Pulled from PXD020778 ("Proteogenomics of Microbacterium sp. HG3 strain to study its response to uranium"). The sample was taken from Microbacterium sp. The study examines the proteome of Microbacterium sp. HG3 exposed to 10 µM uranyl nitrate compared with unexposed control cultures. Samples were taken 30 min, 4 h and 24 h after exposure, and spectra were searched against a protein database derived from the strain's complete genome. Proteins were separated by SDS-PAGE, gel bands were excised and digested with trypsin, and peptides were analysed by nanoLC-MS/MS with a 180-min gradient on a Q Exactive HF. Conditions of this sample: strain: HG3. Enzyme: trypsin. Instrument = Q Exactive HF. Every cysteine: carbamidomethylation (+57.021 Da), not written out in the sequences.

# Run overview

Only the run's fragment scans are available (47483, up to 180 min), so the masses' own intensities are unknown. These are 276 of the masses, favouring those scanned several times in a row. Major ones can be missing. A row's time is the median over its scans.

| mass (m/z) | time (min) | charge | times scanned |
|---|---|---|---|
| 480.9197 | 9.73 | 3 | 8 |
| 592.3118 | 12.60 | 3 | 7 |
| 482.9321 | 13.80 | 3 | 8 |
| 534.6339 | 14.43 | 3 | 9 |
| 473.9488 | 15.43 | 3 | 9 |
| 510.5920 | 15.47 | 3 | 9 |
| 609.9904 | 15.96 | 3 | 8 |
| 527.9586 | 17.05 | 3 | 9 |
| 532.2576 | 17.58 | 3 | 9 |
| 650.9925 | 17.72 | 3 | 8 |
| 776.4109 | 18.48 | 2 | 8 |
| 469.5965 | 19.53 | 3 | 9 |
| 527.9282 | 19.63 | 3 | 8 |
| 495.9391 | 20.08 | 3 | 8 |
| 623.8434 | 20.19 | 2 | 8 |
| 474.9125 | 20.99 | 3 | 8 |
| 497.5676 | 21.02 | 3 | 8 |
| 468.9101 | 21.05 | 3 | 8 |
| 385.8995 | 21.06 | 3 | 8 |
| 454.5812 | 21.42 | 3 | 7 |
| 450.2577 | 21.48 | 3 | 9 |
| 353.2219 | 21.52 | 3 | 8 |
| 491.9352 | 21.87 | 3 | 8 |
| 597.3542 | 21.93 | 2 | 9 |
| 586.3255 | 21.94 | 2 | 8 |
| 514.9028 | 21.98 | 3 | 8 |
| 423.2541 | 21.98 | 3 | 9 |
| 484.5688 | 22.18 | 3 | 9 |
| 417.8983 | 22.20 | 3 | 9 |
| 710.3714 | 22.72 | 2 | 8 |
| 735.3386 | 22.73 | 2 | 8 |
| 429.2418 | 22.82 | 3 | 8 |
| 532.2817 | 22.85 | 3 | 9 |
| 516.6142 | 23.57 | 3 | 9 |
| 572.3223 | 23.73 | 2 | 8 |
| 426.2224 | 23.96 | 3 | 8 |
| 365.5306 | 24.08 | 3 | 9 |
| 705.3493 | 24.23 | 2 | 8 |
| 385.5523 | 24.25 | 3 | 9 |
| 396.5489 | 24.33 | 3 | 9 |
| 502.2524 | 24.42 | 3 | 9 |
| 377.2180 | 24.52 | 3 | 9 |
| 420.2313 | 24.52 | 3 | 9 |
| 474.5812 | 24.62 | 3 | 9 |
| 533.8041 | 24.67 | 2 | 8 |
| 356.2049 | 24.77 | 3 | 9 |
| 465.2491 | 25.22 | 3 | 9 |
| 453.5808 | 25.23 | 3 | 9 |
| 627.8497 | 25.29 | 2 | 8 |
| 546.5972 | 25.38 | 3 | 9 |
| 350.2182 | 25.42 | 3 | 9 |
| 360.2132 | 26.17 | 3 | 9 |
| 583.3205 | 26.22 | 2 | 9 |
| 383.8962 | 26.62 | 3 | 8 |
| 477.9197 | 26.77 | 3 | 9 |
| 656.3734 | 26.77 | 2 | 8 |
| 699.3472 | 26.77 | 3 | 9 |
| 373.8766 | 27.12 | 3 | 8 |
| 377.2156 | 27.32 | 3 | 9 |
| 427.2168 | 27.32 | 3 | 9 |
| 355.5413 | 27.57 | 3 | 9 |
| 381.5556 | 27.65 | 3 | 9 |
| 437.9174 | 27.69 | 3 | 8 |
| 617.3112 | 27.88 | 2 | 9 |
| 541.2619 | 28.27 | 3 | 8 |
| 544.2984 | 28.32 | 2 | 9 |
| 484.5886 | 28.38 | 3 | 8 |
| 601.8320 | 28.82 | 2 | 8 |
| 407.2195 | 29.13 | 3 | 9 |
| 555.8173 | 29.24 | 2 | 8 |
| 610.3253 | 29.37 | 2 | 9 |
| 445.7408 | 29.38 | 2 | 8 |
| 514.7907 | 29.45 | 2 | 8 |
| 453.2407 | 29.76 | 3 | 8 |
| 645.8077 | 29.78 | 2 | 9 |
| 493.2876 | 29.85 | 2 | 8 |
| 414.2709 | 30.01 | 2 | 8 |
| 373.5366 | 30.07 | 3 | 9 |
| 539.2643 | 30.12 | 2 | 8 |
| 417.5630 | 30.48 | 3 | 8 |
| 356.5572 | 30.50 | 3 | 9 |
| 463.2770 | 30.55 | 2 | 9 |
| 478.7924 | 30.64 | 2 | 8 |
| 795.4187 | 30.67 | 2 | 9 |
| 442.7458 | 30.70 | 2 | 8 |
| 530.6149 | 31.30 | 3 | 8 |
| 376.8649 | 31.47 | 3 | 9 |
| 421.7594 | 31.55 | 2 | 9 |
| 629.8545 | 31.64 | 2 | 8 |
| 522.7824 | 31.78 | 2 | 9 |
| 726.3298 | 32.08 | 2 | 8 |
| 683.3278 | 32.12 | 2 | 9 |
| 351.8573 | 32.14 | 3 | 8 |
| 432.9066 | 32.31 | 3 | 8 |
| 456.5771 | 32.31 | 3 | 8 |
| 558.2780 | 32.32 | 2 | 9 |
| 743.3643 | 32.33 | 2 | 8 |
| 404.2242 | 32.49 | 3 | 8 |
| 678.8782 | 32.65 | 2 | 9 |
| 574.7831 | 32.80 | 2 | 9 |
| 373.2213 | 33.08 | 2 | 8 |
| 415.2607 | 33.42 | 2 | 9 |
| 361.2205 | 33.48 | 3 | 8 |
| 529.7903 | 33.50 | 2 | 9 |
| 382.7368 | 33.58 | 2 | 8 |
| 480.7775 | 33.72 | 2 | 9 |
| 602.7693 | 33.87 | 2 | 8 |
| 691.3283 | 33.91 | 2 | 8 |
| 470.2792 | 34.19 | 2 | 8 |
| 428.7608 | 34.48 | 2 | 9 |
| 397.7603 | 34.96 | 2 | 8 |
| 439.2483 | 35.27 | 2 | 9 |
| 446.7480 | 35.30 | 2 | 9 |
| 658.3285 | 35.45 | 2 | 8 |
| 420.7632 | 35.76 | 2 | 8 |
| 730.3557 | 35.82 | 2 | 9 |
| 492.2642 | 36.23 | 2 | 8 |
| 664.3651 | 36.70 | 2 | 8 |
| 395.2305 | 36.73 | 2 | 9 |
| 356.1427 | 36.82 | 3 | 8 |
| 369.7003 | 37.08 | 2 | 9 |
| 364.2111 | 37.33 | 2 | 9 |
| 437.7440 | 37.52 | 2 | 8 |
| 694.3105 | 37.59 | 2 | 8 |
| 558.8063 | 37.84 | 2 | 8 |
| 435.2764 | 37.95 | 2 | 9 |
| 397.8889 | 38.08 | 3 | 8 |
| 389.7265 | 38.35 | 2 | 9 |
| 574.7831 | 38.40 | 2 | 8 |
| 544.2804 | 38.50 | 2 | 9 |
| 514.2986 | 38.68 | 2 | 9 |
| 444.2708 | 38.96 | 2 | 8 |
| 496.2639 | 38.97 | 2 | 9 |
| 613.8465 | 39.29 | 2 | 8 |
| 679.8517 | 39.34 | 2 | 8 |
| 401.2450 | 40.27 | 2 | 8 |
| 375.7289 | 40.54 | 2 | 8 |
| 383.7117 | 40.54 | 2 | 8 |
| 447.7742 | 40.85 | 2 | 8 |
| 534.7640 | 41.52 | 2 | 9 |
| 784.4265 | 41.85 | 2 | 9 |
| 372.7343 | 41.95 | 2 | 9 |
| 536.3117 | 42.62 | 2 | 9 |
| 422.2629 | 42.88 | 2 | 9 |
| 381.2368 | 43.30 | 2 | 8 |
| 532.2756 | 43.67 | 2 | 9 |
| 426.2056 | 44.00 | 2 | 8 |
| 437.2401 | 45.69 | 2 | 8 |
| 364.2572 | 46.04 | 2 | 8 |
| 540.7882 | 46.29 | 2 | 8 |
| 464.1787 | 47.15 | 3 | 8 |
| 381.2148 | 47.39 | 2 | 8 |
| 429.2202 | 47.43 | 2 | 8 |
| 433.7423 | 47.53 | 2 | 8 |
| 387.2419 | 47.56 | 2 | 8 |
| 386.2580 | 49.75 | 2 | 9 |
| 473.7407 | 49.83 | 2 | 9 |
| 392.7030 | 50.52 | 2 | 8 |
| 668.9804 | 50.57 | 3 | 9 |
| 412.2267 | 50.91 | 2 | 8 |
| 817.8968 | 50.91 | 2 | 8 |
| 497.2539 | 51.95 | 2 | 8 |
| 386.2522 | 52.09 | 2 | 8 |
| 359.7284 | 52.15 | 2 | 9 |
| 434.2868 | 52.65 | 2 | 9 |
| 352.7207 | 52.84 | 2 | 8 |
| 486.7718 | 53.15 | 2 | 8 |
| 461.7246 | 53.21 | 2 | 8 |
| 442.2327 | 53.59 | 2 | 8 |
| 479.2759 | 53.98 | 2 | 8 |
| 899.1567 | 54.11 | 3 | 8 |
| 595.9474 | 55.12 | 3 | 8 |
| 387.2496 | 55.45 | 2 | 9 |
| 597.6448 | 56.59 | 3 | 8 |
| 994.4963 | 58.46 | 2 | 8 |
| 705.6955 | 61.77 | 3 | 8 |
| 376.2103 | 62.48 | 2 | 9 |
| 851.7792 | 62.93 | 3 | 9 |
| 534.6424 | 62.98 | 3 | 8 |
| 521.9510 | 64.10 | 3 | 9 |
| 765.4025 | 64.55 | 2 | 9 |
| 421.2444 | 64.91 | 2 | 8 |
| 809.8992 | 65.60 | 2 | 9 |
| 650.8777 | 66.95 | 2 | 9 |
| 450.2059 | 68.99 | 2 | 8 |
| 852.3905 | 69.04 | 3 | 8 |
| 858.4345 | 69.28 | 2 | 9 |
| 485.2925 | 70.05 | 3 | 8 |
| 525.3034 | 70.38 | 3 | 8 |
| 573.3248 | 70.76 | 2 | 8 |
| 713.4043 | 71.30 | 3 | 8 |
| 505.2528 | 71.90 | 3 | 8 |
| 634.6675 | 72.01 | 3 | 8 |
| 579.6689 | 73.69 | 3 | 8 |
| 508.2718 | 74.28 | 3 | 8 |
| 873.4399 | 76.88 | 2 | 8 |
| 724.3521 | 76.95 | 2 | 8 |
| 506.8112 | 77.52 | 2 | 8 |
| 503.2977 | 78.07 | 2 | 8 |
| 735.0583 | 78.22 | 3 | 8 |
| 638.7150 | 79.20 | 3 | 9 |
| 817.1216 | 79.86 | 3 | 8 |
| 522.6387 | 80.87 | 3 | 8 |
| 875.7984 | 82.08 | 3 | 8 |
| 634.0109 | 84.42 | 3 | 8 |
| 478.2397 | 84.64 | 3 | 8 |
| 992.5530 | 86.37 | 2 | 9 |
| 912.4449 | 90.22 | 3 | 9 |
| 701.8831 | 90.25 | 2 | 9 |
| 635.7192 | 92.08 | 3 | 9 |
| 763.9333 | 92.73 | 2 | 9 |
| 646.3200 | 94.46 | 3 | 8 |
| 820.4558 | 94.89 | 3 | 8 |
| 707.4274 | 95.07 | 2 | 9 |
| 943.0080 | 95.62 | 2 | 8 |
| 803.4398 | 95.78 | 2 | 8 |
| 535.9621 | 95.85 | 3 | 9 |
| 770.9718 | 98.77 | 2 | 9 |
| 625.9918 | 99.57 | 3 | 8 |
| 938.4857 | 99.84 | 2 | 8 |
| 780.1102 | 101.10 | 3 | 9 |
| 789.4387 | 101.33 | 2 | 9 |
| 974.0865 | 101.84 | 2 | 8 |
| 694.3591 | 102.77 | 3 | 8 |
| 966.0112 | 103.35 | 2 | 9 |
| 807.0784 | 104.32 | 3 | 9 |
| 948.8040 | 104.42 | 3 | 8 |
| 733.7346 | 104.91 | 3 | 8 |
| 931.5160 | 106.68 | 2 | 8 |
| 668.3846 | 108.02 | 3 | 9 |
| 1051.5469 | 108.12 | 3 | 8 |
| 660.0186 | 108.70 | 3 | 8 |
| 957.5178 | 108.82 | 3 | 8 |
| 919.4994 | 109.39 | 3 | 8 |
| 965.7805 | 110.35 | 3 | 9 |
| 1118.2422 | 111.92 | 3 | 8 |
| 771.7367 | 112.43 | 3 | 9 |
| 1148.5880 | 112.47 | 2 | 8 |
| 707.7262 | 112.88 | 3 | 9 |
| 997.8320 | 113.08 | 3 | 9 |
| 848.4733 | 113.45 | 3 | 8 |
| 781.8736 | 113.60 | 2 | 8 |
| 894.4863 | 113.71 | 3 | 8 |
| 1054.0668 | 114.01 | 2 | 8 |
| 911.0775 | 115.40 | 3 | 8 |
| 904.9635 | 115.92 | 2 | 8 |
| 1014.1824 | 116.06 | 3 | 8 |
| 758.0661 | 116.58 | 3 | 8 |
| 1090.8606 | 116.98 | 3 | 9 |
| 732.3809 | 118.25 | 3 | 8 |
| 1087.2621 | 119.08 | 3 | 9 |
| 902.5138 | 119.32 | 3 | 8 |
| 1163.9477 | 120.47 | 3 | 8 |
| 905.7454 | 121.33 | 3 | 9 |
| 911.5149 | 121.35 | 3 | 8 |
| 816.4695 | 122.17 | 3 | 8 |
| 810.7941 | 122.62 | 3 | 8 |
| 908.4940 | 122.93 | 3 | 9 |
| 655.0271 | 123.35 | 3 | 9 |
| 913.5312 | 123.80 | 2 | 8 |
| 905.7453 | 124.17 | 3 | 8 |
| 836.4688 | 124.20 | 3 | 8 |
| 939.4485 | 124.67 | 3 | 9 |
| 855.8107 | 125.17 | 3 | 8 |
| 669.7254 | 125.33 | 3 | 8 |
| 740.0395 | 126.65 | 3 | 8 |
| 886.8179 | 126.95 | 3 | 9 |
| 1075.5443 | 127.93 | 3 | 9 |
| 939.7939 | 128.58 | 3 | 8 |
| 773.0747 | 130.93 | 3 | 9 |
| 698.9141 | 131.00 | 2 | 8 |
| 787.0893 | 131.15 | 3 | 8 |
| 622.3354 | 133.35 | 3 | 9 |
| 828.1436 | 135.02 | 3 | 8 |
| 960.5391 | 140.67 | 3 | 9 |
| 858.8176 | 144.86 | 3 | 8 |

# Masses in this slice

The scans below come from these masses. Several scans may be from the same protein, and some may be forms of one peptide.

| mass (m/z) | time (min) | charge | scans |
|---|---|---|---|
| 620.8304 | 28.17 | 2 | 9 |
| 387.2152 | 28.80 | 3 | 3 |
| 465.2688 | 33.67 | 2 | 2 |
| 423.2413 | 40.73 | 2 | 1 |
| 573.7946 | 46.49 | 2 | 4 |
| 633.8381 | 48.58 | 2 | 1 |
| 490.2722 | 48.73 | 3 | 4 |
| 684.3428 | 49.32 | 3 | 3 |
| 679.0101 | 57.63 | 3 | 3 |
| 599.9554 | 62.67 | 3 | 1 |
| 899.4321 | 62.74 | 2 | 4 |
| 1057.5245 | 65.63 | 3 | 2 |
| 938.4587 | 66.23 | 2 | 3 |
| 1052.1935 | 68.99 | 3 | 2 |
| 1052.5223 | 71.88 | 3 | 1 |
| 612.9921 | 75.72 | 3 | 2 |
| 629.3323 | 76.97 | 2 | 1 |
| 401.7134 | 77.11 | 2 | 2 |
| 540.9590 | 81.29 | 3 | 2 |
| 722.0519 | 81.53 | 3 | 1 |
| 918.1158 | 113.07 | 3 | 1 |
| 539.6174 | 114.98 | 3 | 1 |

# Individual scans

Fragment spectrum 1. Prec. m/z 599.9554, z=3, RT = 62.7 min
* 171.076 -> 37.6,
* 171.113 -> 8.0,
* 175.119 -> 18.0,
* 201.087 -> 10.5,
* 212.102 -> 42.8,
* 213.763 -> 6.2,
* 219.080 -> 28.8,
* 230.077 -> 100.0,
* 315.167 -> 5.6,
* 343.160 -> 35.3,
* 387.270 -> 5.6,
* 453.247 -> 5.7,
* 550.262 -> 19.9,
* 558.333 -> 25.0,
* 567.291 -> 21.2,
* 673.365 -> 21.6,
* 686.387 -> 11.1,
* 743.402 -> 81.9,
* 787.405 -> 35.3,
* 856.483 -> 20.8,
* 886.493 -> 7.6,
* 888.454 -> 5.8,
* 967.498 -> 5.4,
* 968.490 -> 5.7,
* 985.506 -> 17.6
Proposed sequence: DMPNLGANPTNDGNLVR
ID confidence: 90%
Alternative assignments: -
Protein: Ribosome recycling factor (frr, A0ACD4B1T8, Microbacterium maritypicum)
Fragment matches: y1 (175.119) | y3 (387.270) | y5 (558.333) | y6 (673.365) | y7 (787.405) | y8 (888.454) | y9 (985.506) | y9-H2O (967.498) | a2 (219.080) | internal PNLGA (453.247) | internal PNLGAN (567.291)

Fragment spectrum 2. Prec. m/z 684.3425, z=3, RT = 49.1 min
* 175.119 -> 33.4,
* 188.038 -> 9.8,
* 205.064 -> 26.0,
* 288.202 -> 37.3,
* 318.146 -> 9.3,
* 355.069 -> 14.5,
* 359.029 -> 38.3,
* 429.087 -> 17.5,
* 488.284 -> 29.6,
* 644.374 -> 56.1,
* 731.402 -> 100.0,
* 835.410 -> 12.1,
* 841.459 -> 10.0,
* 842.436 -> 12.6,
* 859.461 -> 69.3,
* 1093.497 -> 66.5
Proposed sequence: GM[Oxidation]LKPEYEEVQSGVAEIR
ID confidence: 99%
Alternative assignments: -
Protein: Translation initiation factor IF-2 (infB, A0AAJ5SH03, Microbacterium maritypicum)
Fragment matches: y1 (175.119) | y2 (288.202) | y4 (488.284) | y6 (644.374) | y7 (731.402) | y8 (859.461) | b2 (205.064) | b3 (318.146) | b7 (835.410) | b9 (1093.497) | y8-H2O (841.459) | y8-NH3 (842.436)

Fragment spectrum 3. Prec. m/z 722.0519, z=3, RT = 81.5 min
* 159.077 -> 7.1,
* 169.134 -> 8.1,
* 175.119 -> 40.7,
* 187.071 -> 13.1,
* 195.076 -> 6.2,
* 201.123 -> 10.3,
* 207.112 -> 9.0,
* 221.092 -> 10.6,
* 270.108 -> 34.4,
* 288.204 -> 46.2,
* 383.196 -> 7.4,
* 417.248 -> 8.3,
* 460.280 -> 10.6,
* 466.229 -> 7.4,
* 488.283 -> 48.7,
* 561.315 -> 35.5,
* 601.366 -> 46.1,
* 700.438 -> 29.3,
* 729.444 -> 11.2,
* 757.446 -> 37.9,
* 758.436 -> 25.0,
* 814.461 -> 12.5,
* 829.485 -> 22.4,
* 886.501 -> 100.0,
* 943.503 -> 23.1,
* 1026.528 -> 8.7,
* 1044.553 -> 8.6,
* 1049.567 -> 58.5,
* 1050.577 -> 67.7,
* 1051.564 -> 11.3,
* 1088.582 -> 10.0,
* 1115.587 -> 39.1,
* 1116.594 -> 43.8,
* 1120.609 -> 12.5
Proposed sequence: RVGFTPVGETAYGEVIAEIR
ID confidence: 99%
Alternative assignments: -
Protein: GNAT family N-acetyltransferase (NMQ05_05550, A0ACD4B873, Microbacterium maritypicum)
Fragment matches: y1 (175.119) | y2 (288.204) | y3 (417.248) | y4 (488.283) | y5 (601.366) | y6 (700.438) | y7 (829.485) | y8 (886.501) | y9 (1049.567) | y10 (1120.609) | b5 (561.315) | b7 (757.446) | b8 (814.461) | b9 (943.503) | b10 (1044.553) | b11 (1115.587) | b10-H2O (1026.528) | a7 (729.444) | internal GE-CO (159.077) | internal GE (187.071) | internal YG (221.092) | internal PVGE (383.196) | y9 iso1 (1050.577) | b11 iso1 (1116.594)

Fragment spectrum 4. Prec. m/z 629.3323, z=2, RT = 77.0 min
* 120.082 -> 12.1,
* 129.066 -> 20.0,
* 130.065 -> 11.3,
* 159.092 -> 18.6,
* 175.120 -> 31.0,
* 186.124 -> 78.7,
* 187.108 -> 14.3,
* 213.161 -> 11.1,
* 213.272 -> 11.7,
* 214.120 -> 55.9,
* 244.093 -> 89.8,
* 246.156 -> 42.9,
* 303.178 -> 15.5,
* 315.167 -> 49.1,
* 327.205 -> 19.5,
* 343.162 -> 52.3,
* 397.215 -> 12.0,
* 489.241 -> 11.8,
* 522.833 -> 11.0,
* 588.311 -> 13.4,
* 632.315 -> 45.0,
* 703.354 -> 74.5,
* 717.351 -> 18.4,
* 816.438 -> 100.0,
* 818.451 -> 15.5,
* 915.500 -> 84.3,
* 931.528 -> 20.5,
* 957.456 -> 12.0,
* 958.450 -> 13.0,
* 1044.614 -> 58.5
Proposed sequence: GADVVIAWAEAR
ID confidence: 99%
Alternative assignments: -
Fragment matches: y1 (175.120) | y2 (246.156) | y5 (632.315) | y6 (703.354) | y7 (816.438) | y8 (915.500) | b2 (129.066) | b3 (244.093) | b4 (343.162) | a4 (315.167) | internal VI (213.161) | imm. W (159.092)

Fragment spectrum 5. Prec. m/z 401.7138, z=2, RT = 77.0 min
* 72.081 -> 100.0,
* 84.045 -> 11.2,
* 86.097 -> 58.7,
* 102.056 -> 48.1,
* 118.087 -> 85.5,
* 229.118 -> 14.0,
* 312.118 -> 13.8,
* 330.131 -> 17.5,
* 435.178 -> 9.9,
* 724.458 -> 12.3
Proposed sequence: EAELLEV
ID confidence: 90%
Alternative assignments: -
Protein: Ribosome recycling factor (frr, A0ACD4B1T8, Microbacterium maritypicum)
Fragment matches: y1 (118.087) | b3 (330.131) | y2-H2O (229.118) | b3-H2O (312.118) | a1 (102.056) | imm. V (72.081) | imm. E-H2O (84.045) | imm. L/I (86.097)

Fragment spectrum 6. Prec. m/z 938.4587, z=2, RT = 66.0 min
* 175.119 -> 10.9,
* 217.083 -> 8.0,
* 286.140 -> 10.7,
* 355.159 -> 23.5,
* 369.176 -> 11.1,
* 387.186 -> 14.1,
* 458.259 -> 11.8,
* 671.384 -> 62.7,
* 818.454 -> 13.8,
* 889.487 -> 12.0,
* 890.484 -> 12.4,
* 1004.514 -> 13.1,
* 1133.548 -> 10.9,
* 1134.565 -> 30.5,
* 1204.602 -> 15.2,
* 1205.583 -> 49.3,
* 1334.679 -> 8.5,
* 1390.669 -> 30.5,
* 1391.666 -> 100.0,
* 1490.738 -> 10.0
Proposed sequence: IGDTVGEAEDAFPGGTAIR
ID confidence: 99%
Alternative assignments: -
Fragment matches: y1 (175.119) | y7 (671.384) | y8 (818.454) | y9 (889.487) | y10 (1004.514) | y11 (1133.548) | y12 (1204.602) | y14 (1390.669) | b3 (286.140) | b4 (387.186) | b4-H2O (369.176) | internal DT (217.083) | y9 iso1 (890.484)

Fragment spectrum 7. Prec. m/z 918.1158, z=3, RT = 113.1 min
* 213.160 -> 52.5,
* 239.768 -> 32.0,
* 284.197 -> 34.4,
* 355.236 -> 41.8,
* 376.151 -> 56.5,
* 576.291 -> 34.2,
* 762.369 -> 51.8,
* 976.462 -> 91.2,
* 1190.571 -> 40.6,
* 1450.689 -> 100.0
Proposed sequence: VLAAIGTTNAQFDPYDVDVWMNGVR
ID confidence: 90%
Alternative assignments: -
Fragment matches: y5 (576.291) | y6 (762.369) | y8 (976.462) | y10 (1190.571) | y12 (1450.689) | b2 (213.160) | b3 (284.197) | b4 (355.236) | internal DPY (376.151)

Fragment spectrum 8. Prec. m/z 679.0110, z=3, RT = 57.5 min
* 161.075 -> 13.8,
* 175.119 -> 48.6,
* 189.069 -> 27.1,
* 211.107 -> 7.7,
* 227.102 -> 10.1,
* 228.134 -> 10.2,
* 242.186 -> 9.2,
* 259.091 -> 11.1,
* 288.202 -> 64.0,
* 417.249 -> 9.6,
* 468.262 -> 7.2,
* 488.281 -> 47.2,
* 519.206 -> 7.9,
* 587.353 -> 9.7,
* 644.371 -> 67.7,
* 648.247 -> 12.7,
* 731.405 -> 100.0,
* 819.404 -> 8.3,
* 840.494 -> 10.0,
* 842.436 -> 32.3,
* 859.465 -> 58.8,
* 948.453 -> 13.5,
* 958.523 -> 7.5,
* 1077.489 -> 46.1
Relative to scan 2, this peptide measures about 15.99 Da lighter. Recurring here: scan 2's y1, y2, y4, y6, y7 and y8. Shifted by that mass: scan 2's b2 to 189.069, b7 to 819.404, b9 to 1077.489.
Proposed sequence: GMLKPEYEEVQSGVAEIR
ID confidence: 99%
Alternative assignments: -
Protein: Translation initiation factor IF-2 (infB, A0AAJ5SH03, Microbacterium maritypicum)
Fragment matches: y1 (175.119) | y2 (288.202) | y3 (417.249) | y4 (488.281) | y5 (587.353) | y6 (644.371) | y7 (731.405) | y8 (859.465) | y9 (958.523) | b2 (189.069) | b7 (819.404) | b8 (948.453) | b9 (1077.489) | y8-NH3 (842.436) | a2 (161.075) | internal PE (227.102) | internal VQ (228.134) | internal LK (242.186) | internal EE (259.091) | internal PEYE (519.206) | internal PEYEE (648.247)

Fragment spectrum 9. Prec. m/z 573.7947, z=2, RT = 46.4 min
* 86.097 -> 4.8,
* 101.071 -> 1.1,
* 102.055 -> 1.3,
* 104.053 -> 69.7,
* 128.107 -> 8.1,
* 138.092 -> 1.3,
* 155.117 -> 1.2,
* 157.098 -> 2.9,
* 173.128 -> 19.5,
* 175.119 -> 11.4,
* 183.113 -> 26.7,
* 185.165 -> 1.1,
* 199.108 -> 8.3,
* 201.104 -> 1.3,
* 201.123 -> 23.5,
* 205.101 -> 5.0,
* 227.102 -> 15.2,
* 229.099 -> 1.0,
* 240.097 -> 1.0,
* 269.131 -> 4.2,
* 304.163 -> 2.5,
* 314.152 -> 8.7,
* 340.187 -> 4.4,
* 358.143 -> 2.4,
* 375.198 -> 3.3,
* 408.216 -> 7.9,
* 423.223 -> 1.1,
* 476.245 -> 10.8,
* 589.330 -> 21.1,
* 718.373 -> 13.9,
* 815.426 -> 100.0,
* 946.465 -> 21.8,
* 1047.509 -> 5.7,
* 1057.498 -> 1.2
Proposed sequence: VTMPELTAER
ID confidence: 99%
Alternative assignments: -
Protein: Ribosome recycling factor (frr, A0ACD4B1T8, Microbacterium maritypicum)
Fragment matches: y1 (175.119) | y2 (304.163) | y3 (375.198) | y4 (476.245) | y5 (589.330) | y6 (718.373) | y7 (815.426) | y7++ (408.216) | y8 (946.465) | y9 (1047.509) | b2 (201.123) | b2-H2O (183.113) | b3-H2O (314.152) | a2 (173.128) | internal PE-CO (199.108) | internal MP-CO (201.104) | internal PE (227.102) | internal MP (229.099) | internal PEL (340.187) | internal MPE (358.143) | imm. L/I (86.097) | imm. E (102.055) | imm. M (104.053)

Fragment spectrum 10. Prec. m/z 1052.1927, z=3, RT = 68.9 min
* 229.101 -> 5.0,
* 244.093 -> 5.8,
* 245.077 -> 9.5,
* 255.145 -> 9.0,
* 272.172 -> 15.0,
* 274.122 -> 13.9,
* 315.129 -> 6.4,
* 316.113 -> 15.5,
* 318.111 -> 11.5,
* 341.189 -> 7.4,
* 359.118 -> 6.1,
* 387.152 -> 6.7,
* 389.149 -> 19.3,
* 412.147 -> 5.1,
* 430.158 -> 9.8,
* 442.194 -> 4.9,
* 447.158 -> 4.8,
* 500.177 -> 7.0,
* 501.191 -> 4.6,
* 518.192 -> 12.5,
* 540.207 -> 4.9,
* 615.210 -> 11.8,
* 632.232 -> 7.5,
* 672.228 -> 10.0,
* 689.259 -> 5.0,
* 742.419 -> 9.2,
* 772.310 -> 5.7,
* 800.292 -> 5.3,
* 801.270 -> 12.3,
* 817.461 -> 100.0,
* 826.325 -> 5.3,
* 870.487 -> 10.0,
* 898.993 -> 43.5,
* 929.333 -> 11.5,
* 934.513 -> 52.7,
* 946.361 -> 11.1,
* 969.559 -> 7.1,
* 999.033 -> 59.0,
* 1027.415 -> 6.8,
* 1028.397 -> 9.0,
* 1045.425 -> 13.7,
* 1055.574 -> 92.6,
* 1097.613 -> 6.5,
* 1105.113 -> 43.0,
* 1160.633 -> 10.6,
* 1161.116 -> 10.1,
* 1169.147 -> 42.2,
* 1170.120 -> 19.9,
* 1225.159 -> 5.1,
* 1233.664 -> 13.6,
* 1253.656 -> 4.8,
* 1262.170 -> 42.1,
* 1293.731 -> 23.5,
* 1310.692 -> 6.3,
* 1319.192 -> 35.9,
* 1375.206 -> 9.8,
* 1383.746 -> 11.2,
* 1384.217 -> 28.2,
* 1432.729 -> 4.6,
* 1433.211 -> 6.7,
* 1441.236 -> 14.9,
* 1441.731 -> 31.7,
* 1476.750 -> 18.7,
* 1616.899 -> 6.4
Proposed sequence: AMADENGEQVLEAYPSRPVQVQGLNSVPR
ID confidence: 99%
Alternative assignments: -
Protein: Translation initiation factor IF-2 (infB, A0AAJ5SH03, Microbacterium maritypicum)
Fragment matches: y2 (272.172) | y7 (742.419) | y8 (870.487) | y9 (969.559) | y10 (1097.613) | y12 (1293.731) | y15++ (817.461) | y16++ (898.993) | y17++ (934.513) | y18++ (999.033) | y19++ (1055.574) | y20++ (1105.113) | y21++ (1169.147) | y22++ (1233.664) | y23++ (1262.170) | y24++ (1319.192) | y26++ (1441.236) | y27++ (1476.750) | b3 (274.122) | b4 (389.149) | b5 (518.192) | b6 (632.232) | b7 (689.259) | b9 (946.361) | b10 (1045.425) | y2-NH3 (255.145) | y15-NH3 (1616.899) | y21-NH3++ (1160.633) | y22-NH3++ (1225.159) | y23-NH3++ (1253.656) | y24-NH3++ (1310.692) | y25-NH3++ (1375.206) | y26-NH3++ (1432.729) | b5-H2O (500.177) | b6-NH3 (615.210) | b7-NH3 (672.228) | b8-H2O (800.292) | b8-NH3 (801.270) | b9-NH3 (929.333) | b10-H2O (1027.415) | b10-NH3 (1028.397) | b27-H2O++ (1433.211) | internal EN (244.093) | internal DE (245.077) | internal GEQ (315.129) | internal ADE (316.113) | internal MAD (318.111) | internal DEN (359.118) | internal ADEN (430.158) | internal MADE (447.158) | y26++ iso1 (1441.731)

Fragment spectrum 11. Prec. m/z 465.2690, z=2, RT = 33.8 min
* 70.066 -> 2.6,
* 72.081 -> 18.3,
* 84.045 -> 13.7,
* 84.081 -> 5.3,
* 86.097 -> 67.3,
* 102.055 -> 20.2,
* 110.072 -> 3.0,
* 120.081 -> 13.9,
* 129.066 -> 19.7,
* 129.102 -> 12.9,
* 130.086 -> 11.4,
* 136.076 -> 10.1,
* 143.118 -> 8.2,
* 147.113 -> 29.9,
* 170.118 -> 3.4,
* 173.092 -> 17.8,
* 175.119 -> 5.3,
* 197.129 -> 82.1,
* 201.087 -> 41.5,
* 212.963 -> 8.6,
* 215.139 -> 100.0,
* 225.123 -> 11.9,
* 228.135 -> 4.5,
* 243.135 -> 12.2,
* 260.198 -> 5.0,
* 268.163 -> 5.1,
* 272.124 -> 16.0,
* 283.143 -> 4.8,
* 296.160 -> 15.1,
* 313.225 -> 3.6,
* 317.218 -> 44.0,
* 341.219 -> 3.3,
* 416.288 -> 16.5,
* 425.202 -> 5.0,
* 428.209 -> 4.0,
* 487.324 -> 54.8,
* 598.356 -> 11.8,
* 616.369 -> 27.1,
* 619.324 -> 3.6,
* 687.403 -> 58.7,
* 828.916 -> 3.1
Proposed sequence: EIAEAVGIK
ID confidence: 99%
Alternative assignments: -
Protein: TetR/AcrR family transcriptional regulator (PWF71_01855, A0AAJ5VBY1, Microbacterium maritypicum)
Fragment matches: y1 (147.113) | y2 (260.198) | y3 (317.218) | y4 (416.288) | y5 (487.324) | y6 (616.369) | y7 (687.403) | b2 (243.135) | y1-H2O (129.102) | y1-NH3 (130.086) | y6-H2O (598.356) | b2-H2O (225.123) | b3-H2O (296.160) | b4-H2O (425.202) | a1 (102.055) | a2 (215.139) | internal AE-CO (173.092) | internal AE (201.087) | internal AVG (228.135) | internal AEA (272.124) | internal AVGI (341.219) | imm. V (72.081) | imm. E-H2O (84.045) | imm. K-NH3 (84.081) | imm. L/I (86.097)

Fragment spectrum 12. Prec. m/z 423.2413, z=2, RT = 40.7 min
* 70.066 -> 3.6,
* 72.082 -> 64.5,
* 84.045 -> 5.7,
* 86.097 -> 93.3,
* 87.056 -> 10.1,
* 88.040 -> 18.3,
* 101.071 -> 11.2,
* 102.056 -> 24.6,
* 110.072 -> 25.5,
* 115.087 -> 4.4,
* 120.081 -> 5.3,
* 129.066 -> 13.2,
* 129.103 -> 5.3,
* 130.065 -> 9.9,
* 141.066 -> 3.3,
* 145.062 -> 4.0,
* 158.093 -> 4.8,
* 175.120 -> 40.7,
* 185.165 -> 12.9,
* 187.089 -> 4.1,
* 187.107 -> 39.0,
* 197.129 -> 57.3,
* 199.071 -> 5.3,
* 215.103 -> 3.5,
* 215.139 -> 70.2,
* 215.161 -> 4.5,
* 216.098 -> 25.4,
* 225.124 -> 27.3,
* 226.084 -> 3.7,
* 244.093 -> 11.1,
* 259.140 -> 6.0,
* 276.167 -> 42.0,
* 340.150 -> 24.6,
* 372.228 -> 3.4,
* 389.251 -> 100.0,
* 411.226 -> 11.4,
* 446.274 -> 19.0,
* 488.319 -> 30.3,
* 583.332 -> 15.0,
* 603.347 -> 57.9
Proposed sequence: ELDVLTR
ID confidence: 99%
Alternative assignments: -
Protein: Ribosome recycling factor (frr, A0ACD4B1T8, Microbacterium maritypicum)
Fragment matches: y1 (175.120) | y2 (276.167) | y3 (389.251) | y4 (488.319) | y5 (603.347) | y1-NH3 (158.093) | y2-NH3 (259.140) | y3-NH3 (372.228) | b2-H2O (225.124) | b3-H2O (340.150) | a1 (102.056) | a2 (215.139) | internal DV-CO (187.107) | internal DV (215.103) | imm. V (72.082) | imm. E-H2O (84.045) | imm. L/I (86.097) | imm. D (88.040)

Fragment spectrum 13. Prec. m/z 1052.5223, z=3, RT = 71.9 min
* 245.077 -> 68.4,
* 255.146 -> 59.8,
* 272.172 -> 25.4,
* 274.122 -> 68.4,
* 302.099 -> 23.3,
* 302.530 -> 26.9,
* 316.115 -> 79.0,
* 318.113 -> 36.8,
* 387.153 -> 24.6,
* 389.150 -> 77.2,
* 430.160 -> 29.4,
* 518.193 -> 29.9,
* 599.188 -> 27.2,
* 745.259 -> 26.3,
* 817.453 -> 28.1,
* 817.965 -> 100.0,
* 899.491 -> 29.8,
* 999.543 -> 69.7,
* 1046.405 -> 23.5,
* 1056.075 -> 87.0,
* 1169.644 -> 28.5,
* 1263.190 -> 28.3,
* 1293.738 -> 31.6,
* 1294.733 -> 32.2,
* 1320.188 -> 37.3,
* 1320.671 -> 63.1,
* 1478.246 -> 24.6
Proposed sequence: AMADENGEQVLEAYPSRPVQ[Deamidated]VQGLNSVPR
ID confidence: 35%
Alternative assignments: AMADENGEQVLEAYPSRPVQVQ[Deamidated]GLNSVPR (prob. 25%); AMADENGEQVLEAYPSRPVQVQGLN[Deamidated]SVPR (prob. 25%)
Positional isomers that this scan does not fully resolve.
Protein: Translation initiation factor IF-2 (infB, A0AAJ5SH03, Microbacterium maritypicum)
Fragment matches under the best match: y2 (272.172) | y12 (1294.733) | y15++ (817.965) | y16++ (899.491) | y18++ (999.543) | y19++ (1056.075) | y21++ (1169.644) | b3 (274.122) | b4 (389.150) | b5 (518.193) | y2-NH3 (255.146) | internal DE (245.077) | internal ADE (316.115) | internal MAD (318.113) | internal ADEN (430.160)

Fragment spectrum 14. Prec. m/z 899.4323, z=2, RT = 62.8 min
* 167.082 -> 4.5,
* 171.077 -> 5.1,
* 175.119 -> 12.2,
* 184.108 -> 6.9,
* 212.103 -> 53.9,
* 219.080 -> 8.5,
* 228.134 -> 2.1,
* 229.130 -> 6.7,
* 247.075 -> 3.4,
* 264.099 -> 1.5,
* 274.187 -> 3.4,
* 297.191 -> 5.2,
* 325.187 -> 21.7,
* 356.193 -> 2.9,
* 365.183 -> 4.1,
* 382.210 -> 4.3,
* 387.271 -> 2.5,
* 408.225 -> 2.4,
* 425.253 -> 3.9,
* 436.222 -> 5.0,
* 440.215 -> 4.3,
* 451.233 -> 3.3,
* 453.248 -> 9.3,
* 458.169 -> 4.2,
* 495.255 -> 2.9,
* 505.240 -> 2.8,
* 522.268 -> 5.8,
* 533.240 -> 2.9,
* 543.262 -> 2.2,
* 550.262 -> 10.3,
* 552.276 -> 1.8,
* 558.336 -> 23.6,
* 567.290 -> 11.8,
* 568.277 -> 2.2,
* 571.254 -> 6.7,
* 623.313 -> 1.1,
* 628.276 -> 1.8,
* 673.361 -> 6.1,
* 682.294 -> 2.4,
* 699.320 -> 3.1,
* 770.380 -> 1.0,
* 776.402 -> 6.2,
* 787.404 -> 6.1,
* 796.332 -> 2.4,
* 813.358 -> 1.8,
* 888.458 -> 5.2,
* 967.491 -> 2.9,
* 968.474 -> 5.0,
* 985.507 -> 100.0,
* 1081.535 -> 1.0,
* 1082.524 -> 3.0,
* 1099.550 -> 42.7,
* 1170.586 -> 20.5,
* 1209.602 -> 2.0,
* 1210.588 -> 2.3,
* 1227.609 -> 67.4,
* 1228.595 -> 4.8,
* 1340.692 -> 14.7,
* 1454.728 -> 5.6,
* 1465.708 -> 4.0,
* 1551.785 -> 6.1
The same neutral mass as scan 1, in a different charge state and at about the same time. Shared peaks include that scan's y1, y3, y5, y6, y7, y8 and y9.
Proposed sequence: DMPNLGANPTNDGNLVR
ID confidence: 99%
Alternative assignments: -
Protein: Ribosome recycling factor (frr, A0ACD4B1T8, Microbacterium maritypicum)
Fragment matches: y1 (175.119) | y2 (274.187) | y3 (387.271) | y5 (558.336) | y6 (673.361) | y7 (787.404) | y8 (888.458) | y9 (985.507) | y10 (1099.550) | y11 (1170.586) | y12 (1227.609) | y13 (1340.692) | y14 (1454.728) | y15 (1551.785) | y15++ (776.402) | b2 (247.075) | b4 (458.169) | b5 (571.254) | b6 (628.276) | b8 (813.358) | y7-NH3 (770.380) | y8-NH3++ (436.222) | y9-H2O (967.491) | y9-NH3 (968.474) | y10-H2O (1081.535) | y10-NH3 (1082.524) | y12-H2O (1209.602) | y12-NH3 (1210.588) | b8-NH3 (796.332) | a2 (219.080) | a5 (543.262) | internal PN-CO (184.108) | internal PN (212.103) | internal NL (228.134) | internal PNL (325.187) | internal NLGA (356.193) | internal PNLG (382.210) | internal PNLGA (453.248) | internal PNLGAN (567.290)

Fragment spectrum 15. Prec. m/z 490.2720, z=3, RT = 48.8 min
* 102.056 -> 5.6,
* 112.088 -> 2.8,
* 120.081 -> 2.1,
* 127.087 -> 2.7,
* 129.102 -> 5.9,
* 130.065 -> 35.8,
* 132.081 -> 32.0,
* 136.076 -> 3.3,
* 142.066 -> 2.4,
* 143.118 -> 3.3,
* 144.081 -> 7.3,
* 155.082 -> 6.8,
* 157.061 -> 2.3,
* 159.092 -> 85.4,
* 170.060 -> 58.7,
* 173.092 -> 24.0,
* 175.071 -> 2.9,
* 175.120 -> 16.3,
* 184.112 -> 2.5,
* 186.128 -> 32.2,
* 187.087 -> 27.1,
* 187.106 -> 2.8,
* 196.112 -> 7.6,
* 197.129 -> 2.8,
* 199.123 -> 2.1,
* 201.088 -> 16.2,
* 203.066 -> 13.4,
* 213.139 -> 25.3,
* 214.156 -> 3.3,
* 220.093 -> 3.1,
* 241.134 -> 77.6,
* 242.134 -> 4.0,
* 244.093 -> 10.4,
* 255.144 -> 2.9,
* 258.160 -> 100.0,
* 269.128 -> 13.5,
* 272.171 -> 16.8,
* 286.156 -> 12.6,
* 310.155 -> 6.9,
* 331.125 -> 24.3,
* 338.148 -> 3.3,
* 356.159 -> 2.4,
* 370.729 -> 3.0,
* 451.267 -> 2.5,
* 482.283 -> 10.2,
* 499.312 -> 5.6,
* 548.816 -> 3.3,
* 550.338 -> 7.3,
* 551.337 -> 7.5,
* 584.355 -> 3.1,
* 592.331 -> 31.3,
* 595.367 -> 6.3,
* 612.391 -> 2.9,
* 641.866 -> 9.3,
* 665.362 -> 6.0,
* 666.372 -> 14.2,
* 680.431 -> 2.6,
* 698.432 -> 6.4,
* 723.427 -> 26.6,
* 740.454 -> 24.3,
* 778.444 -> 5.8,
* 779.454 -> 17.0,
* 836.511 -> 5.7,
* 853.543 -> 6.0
Proposed sequence: WVSDQIGAIARPR
ID confidence: 99%
Alternative assignments: -
Fragment matches: y1 (175.120) | y2 (272.171) | y4 (499.312) | y5 (612.391) | y7 (740.454) | y7++ (370.729) | y8 (853.543) | y10++ (548.816) | y11++ (592.331) | y12++ (641.866) | b2 (286.156) | y2-NH3 (255.144) | y4-NH3 (482.283) | y5-NH3 (595.367) | y7-NH3 (723.427) | y8-NH3 (836.511) | a2 (258.160) | internal SD-CO (175.071) | internal SD (203.066) | internal DQ (244.093) | internal SDQ (331.125) | imm. R-NH3 (112.088) | imm. W (159.092)

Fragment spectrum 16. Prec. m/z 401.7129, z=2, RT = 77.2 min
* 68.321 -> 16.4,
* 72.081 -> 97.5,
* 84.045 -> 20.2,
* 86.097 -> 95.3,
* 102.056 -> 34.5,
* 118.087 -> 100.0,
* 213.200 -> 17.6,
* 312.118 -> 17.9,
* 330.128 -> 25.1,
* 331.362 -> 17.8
Proposed sequence: EAELLEV
ID confidence: 80%
Alternative assignments: -
Protein: Ribosome recycling factor (frr, A0ACD4B1T8, Microbacterium maritypicum), if the peptide is right
Fragment matches: y1 (118.087) | b3 (330.128) | b3-H2O (312.118) | a1 (102.056) | imm. V (72.081) | imm. E-H2O (84.045) | imm. L/I (86.097)

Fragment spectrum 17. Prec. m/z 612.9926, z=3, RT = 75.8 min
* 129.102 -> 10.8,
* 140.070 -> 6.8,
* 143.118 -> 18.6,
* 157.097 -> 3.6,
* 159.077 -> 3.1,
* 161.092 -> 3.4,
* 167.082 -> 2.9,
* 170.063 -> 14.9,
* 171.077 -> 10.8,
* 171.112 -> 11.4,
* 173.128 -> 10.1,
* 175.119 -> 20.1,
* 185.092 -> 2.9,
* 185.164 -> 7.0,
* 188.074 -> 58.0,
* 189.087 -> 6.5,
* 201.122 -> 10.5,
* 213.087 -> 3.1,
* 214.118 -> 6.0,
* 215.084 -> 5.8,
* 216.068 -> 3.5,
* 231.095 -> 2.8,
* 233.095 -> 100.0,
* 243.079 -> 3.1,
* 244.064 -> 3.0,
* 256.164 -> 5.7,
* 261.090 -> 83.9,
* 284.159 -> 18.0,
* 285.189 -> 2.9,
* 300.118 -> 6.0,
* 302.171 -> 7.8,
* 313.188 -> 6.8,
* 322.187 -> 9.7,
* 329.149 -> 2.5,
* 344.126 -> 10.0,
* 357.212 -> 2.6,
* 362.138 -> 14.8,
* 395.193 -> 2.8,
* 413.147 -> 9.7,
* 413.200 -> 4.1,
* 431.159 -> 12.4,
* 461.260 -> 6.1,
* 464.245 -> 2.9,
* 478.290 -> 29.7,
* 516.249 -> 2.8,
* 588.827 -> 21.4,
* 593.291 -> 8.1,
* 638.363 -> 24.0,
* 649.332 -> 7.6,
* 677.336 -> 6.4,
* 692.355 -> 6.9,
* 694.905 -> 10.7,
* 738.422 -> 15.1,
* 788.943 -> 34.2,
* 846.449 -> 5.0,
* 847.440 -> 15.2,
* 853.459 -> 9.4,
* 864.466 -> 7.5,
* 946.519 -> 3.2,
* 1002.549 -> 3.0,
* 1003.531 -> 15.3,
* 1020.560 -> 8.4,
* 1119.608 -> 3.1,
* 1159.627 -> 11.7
Proposed sequence: METSIVGVGVGITDRFR
ID confidence: 99%
Alternative assignments: -
Protein: Ribosome hibernation promoting factor (raiA, A0AAD3X458, Microbacterium maritypicum)
Fragment matches: y1 (175.119) | y2 (322.187) | y3 (478.290) | y7 (864.466) | y9 (1020.560) | y11++ (588.827) | y12++ (638.363) | y13++ (694.905) | y14++ (738.422) | y15++ (788.943) | y16++ (853.459) | b2 (261.090) | b3 (362.138) | y3-NH3 (461.260) | y5-NH3 (677.336) | y7-H2O (846.449) | y7-NH3 (847.440) | y8-NH3 (946.519) | y9-H2O (1002.549) | y9-NH3 (1003.531) | y11-NH3 (1159.627) | b2-H2O (243.079) | b3-H2O (344.126) | b4-H2O (431.159) | a2 (233.095) | internal VG-CO (129.102) | internal GI-CO (143.118) | internal VG (157.097) | internal TS-CO (161.092) | internal TS-H2O (171.077) | internal GI (171.112) | internal SI-CO (173.128) | internal TS (189.087) | internal SI (201.122) | internal ET-H2O (213.087) | internal GVG (214.118) | internal ET (231.095) | internal VGV (256.164) | internal TSI-H2O (284.159) | internal TSI (302.171) | internal VGVG (313.188) | internal SIVG (357.212)

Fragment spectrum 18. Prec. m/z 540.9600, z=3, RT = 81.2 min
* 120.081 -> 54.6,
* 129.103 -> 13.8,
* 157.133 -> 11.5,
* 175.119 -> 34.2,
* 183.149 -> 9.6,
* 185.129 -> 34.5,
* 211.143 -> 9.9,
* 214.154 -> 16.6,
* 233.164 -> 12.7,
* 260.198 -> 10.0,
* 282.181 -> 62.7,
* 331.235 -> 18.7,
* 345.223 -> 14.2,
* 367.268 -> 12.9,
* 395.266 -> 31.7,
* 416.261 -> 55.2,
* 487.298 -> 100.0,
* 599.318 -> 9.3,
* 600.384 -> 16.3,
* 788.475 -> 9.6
Proposed sequence: QIFLDSESTLAAAVR
ID confidence: 90%
Alternative assignments: -
Protein: TetR/AcrR family transcriptional regulator (PWF71_01855, A0AAJ5VBY1, Microbacterium maritypicum)
Fragment matches: y1 (175.119) | y3 (345.223) | y4 (416.261) | y5 (487.298) | y6 (600.384) | b5-H2O (599.318) | a2 (214.154) | internal LA-CO (157.133) | internal LA (185.129) | imm. F (120.081)

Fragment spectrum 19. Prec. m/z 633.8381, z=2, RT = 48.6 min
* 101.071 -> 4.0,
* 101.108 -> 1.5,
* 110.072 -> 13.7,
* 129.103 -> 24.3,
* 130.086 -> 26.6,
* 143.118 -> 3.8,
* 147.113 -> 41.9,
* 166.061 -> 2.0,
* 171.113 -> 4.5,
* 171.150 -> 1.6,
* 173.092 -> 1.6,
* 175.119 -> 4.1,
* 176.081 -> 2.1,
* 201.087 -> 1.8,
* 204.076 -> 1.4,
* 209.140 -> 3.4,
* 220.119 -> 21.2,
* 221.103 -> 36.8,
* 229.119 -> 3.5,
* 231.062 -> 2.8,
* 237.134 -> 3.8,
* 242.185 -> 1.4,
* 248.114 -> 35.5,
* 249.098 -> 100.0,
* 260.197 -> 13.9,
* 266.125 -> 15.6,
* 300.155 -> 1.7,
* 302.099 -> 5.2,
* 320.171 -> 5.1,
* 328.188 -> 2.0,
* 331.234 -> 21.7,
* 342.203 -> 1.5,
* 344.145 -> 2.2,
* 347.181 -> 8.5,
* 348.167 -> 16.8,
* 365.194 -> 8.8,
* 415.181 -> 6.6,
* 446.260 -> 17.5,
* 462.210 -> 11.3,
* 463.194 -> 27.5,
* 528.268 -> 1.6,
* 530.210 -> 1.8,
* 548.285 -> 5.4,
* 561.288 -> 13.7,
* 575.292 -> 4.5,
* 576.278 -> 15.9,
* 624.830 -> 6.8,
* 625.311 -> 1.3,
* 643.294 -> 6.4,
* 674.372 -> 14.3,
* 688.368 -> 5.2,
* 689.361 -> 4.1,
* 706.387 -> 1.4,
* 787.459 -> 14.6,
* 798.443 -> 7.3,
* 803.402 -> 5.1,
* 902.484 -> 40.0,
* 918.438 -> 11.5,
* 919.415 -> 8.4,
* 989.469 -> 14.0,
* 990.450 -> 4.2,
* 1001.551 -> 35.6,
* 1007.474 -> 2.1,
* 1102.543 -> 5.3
Proposed sequence: QHVDLIDDALK
ID confidence: 99%
Alternative assignments: -
Protein: Ribosome recycling factor (frr, A0ACD4B1T8, Microbacterium maritypicum)
Fragment matches: y1 (147.113) | y2 (260.197) | y3 (331.234) | y4 (446.260) | y5 (561.288) | y6 (674.372) | y7 (787.459) | y8 (902.484) | y9 (1001.551) | b2 (266.125) | b3 (365.194) | b6 (706.387) | b9 (1007.474) | y1-H2O (129.103) | y1-NH3 (130.086) | y2-H2O (242.185) | b2-H2O (248.114) | b2-NH3 (249.098) | b3-H2O (347.181) | b3-NH3 (348.167) | b4-H2O (462.210) | b4-NH3 (463.194) | b5-H2O (575.292) | b5-NH3 (576.278) | b6-NH3 (689.361) | b7-H2O (803.402) | b8-H2O (918.438) | b8-NH3 (919.415) | b9-H2O (989.469) | b9-NH3 (990.450) | b10-H2O (1102.543) | a1 (101.071) | precursor-H2O++ (624.830) | internal HV-CO (209.140) | internal DL (229.119) | internal DD (231.062) | internal HV (237.134) | internal DAL (300.155) | internal DDA (302.099) | internal VDL (328.188) | internal DLI (342.203) | internal IDD (344.145) | internal IDDA (415.181) | imm. K (101.108) | imm. H (110.072)

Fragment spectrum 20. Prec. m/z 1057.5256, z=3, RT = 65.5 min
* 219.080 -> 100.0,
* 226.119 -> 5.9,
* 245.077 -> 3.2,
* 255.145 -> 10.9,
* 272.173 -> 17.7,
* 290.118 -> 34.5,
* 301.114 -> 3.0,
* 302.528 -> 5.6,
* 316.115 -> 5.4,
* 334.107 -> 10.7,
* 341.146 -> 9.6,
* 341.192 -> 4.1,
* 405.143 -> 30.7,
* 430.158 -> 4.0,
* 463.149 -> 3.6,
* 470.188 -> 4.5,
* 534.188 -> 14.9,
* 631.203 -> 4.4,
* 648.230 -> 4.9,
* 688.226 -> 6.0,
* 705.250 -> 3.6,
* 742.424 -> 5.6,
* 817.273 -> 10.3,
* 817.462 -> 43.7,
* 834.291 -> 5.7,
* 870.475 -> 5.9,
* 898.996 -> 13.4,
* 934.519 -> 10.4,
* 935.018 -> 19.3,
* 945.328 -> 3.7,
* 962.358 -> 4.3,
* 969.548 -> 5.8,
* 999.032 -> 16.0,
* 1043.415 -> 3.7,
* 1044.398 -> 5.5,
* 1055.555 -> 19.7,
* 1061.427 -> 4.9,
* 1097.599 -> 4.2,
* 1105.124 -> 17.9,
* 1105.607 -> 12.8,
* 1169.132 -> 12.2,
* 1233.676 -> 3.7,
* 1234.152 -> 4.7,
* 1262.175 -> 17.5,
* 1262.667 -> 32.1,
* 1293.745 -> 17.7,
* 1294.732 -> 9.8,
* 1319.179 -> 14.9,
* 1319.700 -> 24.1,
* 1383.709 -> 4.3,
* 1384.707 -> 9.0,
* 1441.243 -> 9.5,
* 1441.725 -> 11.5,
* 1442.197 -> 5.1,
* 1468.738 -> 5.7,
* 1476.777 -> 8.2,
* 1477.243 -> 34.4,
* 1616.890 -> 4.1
Against scan 10, the neutral mass is about 16.00 Da heavier. The peaks in common include scan 10's y18++, y19++, y20++, y21++, y22++, y23++, y24++ and y26++. Shifted by that mass: scan 10's b3 to 290.118, b4 to 405.143, b5 to 534.188, b6 to 648.230, b7 to 705.250.
Proposed sequence: AM[Oxidation]ADENGEQVLEAYPSRPVQVQGLNSVPR
ID confidence: 99%
Alternative assignments: -
Protein: Translation initiation factor IF-2 (infB, A0AAJ5SH03, Microbacterium maritypicum)
Fragment matches: y2 (272.173) | y7 (742.424) | y8 (870.475) | y9 (969.548) | y10 (1097.599) | y12 (1293.745) | y15++ (817.462) | y16++ (898.996) | y17++ (934.519) | y18++ (999.032) | y19++ (1055.555) | y20++ (1105.124) | y21++ (1169.132) | y22++ (1233.676) | y23++ (1262.175) | y24++ (1319.179) | y25++ (1383.709) | y26++ (1441.243) | b2 (219.080) | b3 (290.118) | b4 (405.143) | b5 (534.188) | b6 (648.230) | b7 (705.250) | b8 (834.291) | b9 (962.358) | b10 (1061.427) | y2-NH3 (255.145) | y15-NH3 (1616.890) | b3-CH4SO (226.119) | b4-CH4SO (341.146) | b5-CH4SO (470.188) | b6-NH3 (631.203) | b7-NH3 (688.226) | b8-NH3 (817.273) | b9-NH3 (945.328) | b10-H2O (1043.415) | b10-NH3 (1044.398) | internal DE (245.077) | internal ENG (301.114) | internal ADE (316.115) | internal M[Oxidation]AD (334.107) | internal PSR (341.192) | internal ADEN (430.158) | internal M[Oxidation]ADE (463.149) | y17++ iso1 (935.018) | y23++ iso1 (1262.667)

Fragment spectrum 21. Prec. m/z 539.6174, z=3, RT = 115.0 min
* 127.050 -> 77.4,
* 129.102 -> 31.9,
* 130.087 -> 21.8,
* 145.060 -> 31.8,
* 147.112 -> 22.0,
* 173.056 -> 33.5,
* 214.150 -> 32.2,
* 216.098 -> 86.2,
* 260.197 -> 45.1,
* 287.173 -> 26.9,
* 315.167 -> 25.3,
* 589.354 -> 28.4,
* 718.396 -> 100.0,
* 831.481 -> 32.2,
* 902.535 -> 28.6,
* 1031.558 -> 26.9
Proposed sequence: GDVSGAVEALEESLLK
ID confidence: 99%
Alternative assignments: -
Protein: Translation initiation factor IF-2 (infB, A0AAJ5SH03, Microbacterium maritypicum)
Fragment matches: y1 (147.112) | y2 (260.197) | y5 (589.354) | y6 (718.396) | y7 (831.481) | y9 (1031.558) | b2 (173.056) | y1-H2O (129.102) | y1-NH3 (130.087) | a2 (145.060) | internal SGA (216.098) | internal VSGA (315.167)

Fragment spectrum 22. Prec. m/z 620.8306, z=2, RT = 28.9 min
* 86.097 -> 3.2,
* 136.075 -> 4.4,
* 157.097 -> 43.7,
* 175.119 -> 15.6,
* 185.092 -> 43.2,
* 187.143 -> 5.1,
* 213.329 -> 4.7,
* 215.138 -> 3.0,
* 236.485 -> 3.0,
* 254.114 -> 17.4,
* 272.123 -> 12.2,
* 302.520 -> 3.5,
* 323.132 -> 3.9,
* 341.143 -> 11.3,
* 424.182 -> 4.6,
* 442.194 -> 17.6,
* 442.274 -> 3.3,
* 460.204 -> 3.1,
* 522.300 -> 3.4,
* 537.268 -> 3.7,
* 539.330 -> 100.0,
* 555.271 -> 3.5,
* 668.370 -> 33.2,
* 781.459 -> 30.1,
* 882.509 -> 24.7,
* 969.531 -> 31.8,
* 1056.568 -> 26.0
Proposed sequence: SPSSTIEPPVAR
ID confidence: 99%
Alternative assignments: -
Protein: Translation initiation factor IF-2 (infB, A0AAJ5SH03, Microbacterium maritypicum)
Fragment matches: y1 (175.119) | y4 (442.274) | y5 (539.330) | y6 (668.370) | y7 (781.459) | y8 (882.509) | y9 (969.531) | y10 (1056.568) | b2 (185.092) | b3 (272.123) | b5 (460.204) | y5-NH3 (522.300) | b3-H2O (254.114) | b4-H2O (341.143) | b5-H2O (442.194) | b6-H2O (555.271) | a2 (157.097) | internal TI-CO (187.143) | internal TI (215.138) | imm. L/I (86.097)

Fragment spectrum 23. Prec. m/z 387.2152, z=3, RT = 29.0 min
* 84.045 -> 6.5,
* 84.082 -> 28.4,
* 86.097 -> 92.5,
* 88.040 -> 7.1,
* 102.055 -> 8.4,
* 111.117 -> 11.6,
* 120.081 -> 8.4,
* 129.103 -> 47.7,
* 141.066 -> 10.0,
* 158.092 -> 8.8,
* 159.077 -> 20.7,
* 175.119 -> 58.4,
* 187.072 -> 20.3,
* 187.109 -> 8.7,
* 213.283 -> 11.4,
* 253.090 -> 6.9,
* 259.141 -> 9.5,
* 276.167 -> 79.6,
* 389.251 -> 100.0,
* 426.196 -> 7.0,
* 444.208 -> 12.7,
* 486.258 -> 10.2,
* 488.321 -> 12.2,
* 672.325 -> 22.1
Relative to scan 12, the neutral mass is about 314.16 Da heavier. Shared peaks include scan 12's y1, y2, y3 and y4.
Proposed sequence: GEKELDVLTR
ID confidence: 99%
Alternative assignments: -
Protein: Ribosome recycling factor (frr, A0ACD4B1T8, Microbacterium maritypicum)
Fragment matches: y1 (175.119) | y2 (276.167) | y3 (389.251) | y4 (488.321) | b2 (187.072) | b4 (444.208) | b6 (672.325) | y1-NH3 (158.092) | y2-NH3 (259.141) | b4-H2O (426.196) | a2 (159.077) | internal KELD (486.258) | imm. E-H2O (84.045) | imm. K-NH3 (84.082) | imm. L/I (86.097) | imm. D (88.040) | imm. E (102.055)

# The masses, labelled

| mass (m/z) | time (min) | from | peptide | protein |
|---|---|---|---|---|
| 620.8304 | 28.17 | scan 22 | SPSSTIEPPVAR | infB |
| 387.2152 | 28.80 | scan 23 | GEKELDVLTR | frr |
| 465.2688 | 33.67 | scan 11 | EIAEAVGIK | TetR/AcrR family transcriptional regulator (A0AAJ5VBY1) |
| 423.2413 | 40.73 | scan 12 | ELDVLTR | frr |
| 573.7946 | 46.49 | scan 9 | VTMPELTAER | frr |
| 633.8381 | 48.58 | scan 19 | QHVDLIDDALK | frr |
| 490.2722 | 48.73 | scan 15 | WVSDQIGAIARPR | - |
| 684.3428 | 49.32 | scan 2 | GM[Oxidation]LKPEYEEVQSGVAEIR | infB |
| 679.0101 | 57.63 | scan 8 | GMLKPEYEEVQSGVAEIR | infB |
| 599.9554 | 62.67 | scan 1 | DMPNLGANPTNDGNLVR | frr |
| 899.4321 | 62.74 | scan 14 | DMPNLGANPTNDGNLVR | frr |
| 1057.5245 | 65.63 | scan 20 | AM[Oxidation]ADENGEQVLEAYPSRPVQVQGLNSVPR | infB |
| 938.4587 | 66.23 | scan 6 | IGDTVGEAEDAFPGGTAIR | - |
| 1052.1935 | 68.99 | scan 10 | AMADENGEQVLEAYPSRPVQVQGLNSVPR | infB |
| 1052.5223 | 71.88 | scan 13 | AMADENGEQVLEAYPSRPVQ[Deamidated]VQGLNSVPR (site uncertain) | infB |
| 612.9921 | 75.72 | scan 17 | METSIVGVGVGITDRFR | raiA |
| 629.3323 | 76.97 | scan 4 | GADVVIAWAEAR | - |
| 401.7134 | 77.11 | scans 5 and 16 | EAELLEV | frr |
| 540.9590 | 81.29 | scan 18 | QIFLDSESTLAAAVR | TetR/AcrR family transcriptional regulator (A0AAJ5VBY1) |
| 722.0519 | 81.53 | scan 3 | RVGFTPVGETAYGEVIAEIR | GNAT family N-acetyltransferase (A0ACD4B873) |
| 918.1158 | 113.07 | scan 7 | VLAAIGTTNAQFDPYDVDVWMNGVR | - |
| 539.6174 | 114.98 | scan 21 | GDVSGAVEALEESLLK | infB |

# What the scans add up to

- Scans 1, 5, 9, 12, 14, 19 and 23: 6 peptides of Ribosome recycling factor (frr, A0ACD4B1T8, Microbacterium maritypicum). These scans cover residues 84-110, 155-175 and 178-184 of its 184 residues. Scan 16 may belong here too.
- Scans 2, 8, 10, 13, 20, 21 and 22: 4 peptides of Translation initiation factor IF-2 (infB, A0AAJ5SH03, Microbacterium maritypicum). These scans cover residues 34-45, 636-664, 724-739 and 814-831 of its 919 residues.
- Scans 11 and 18: 2 peptides of TetR/AcrR family transcriptional regulator (PWF71_01855, A0AAJ5VBY1, Microbacterium maritypicum). These scans cover residues 27-35 and 119-133 of its 193 residues.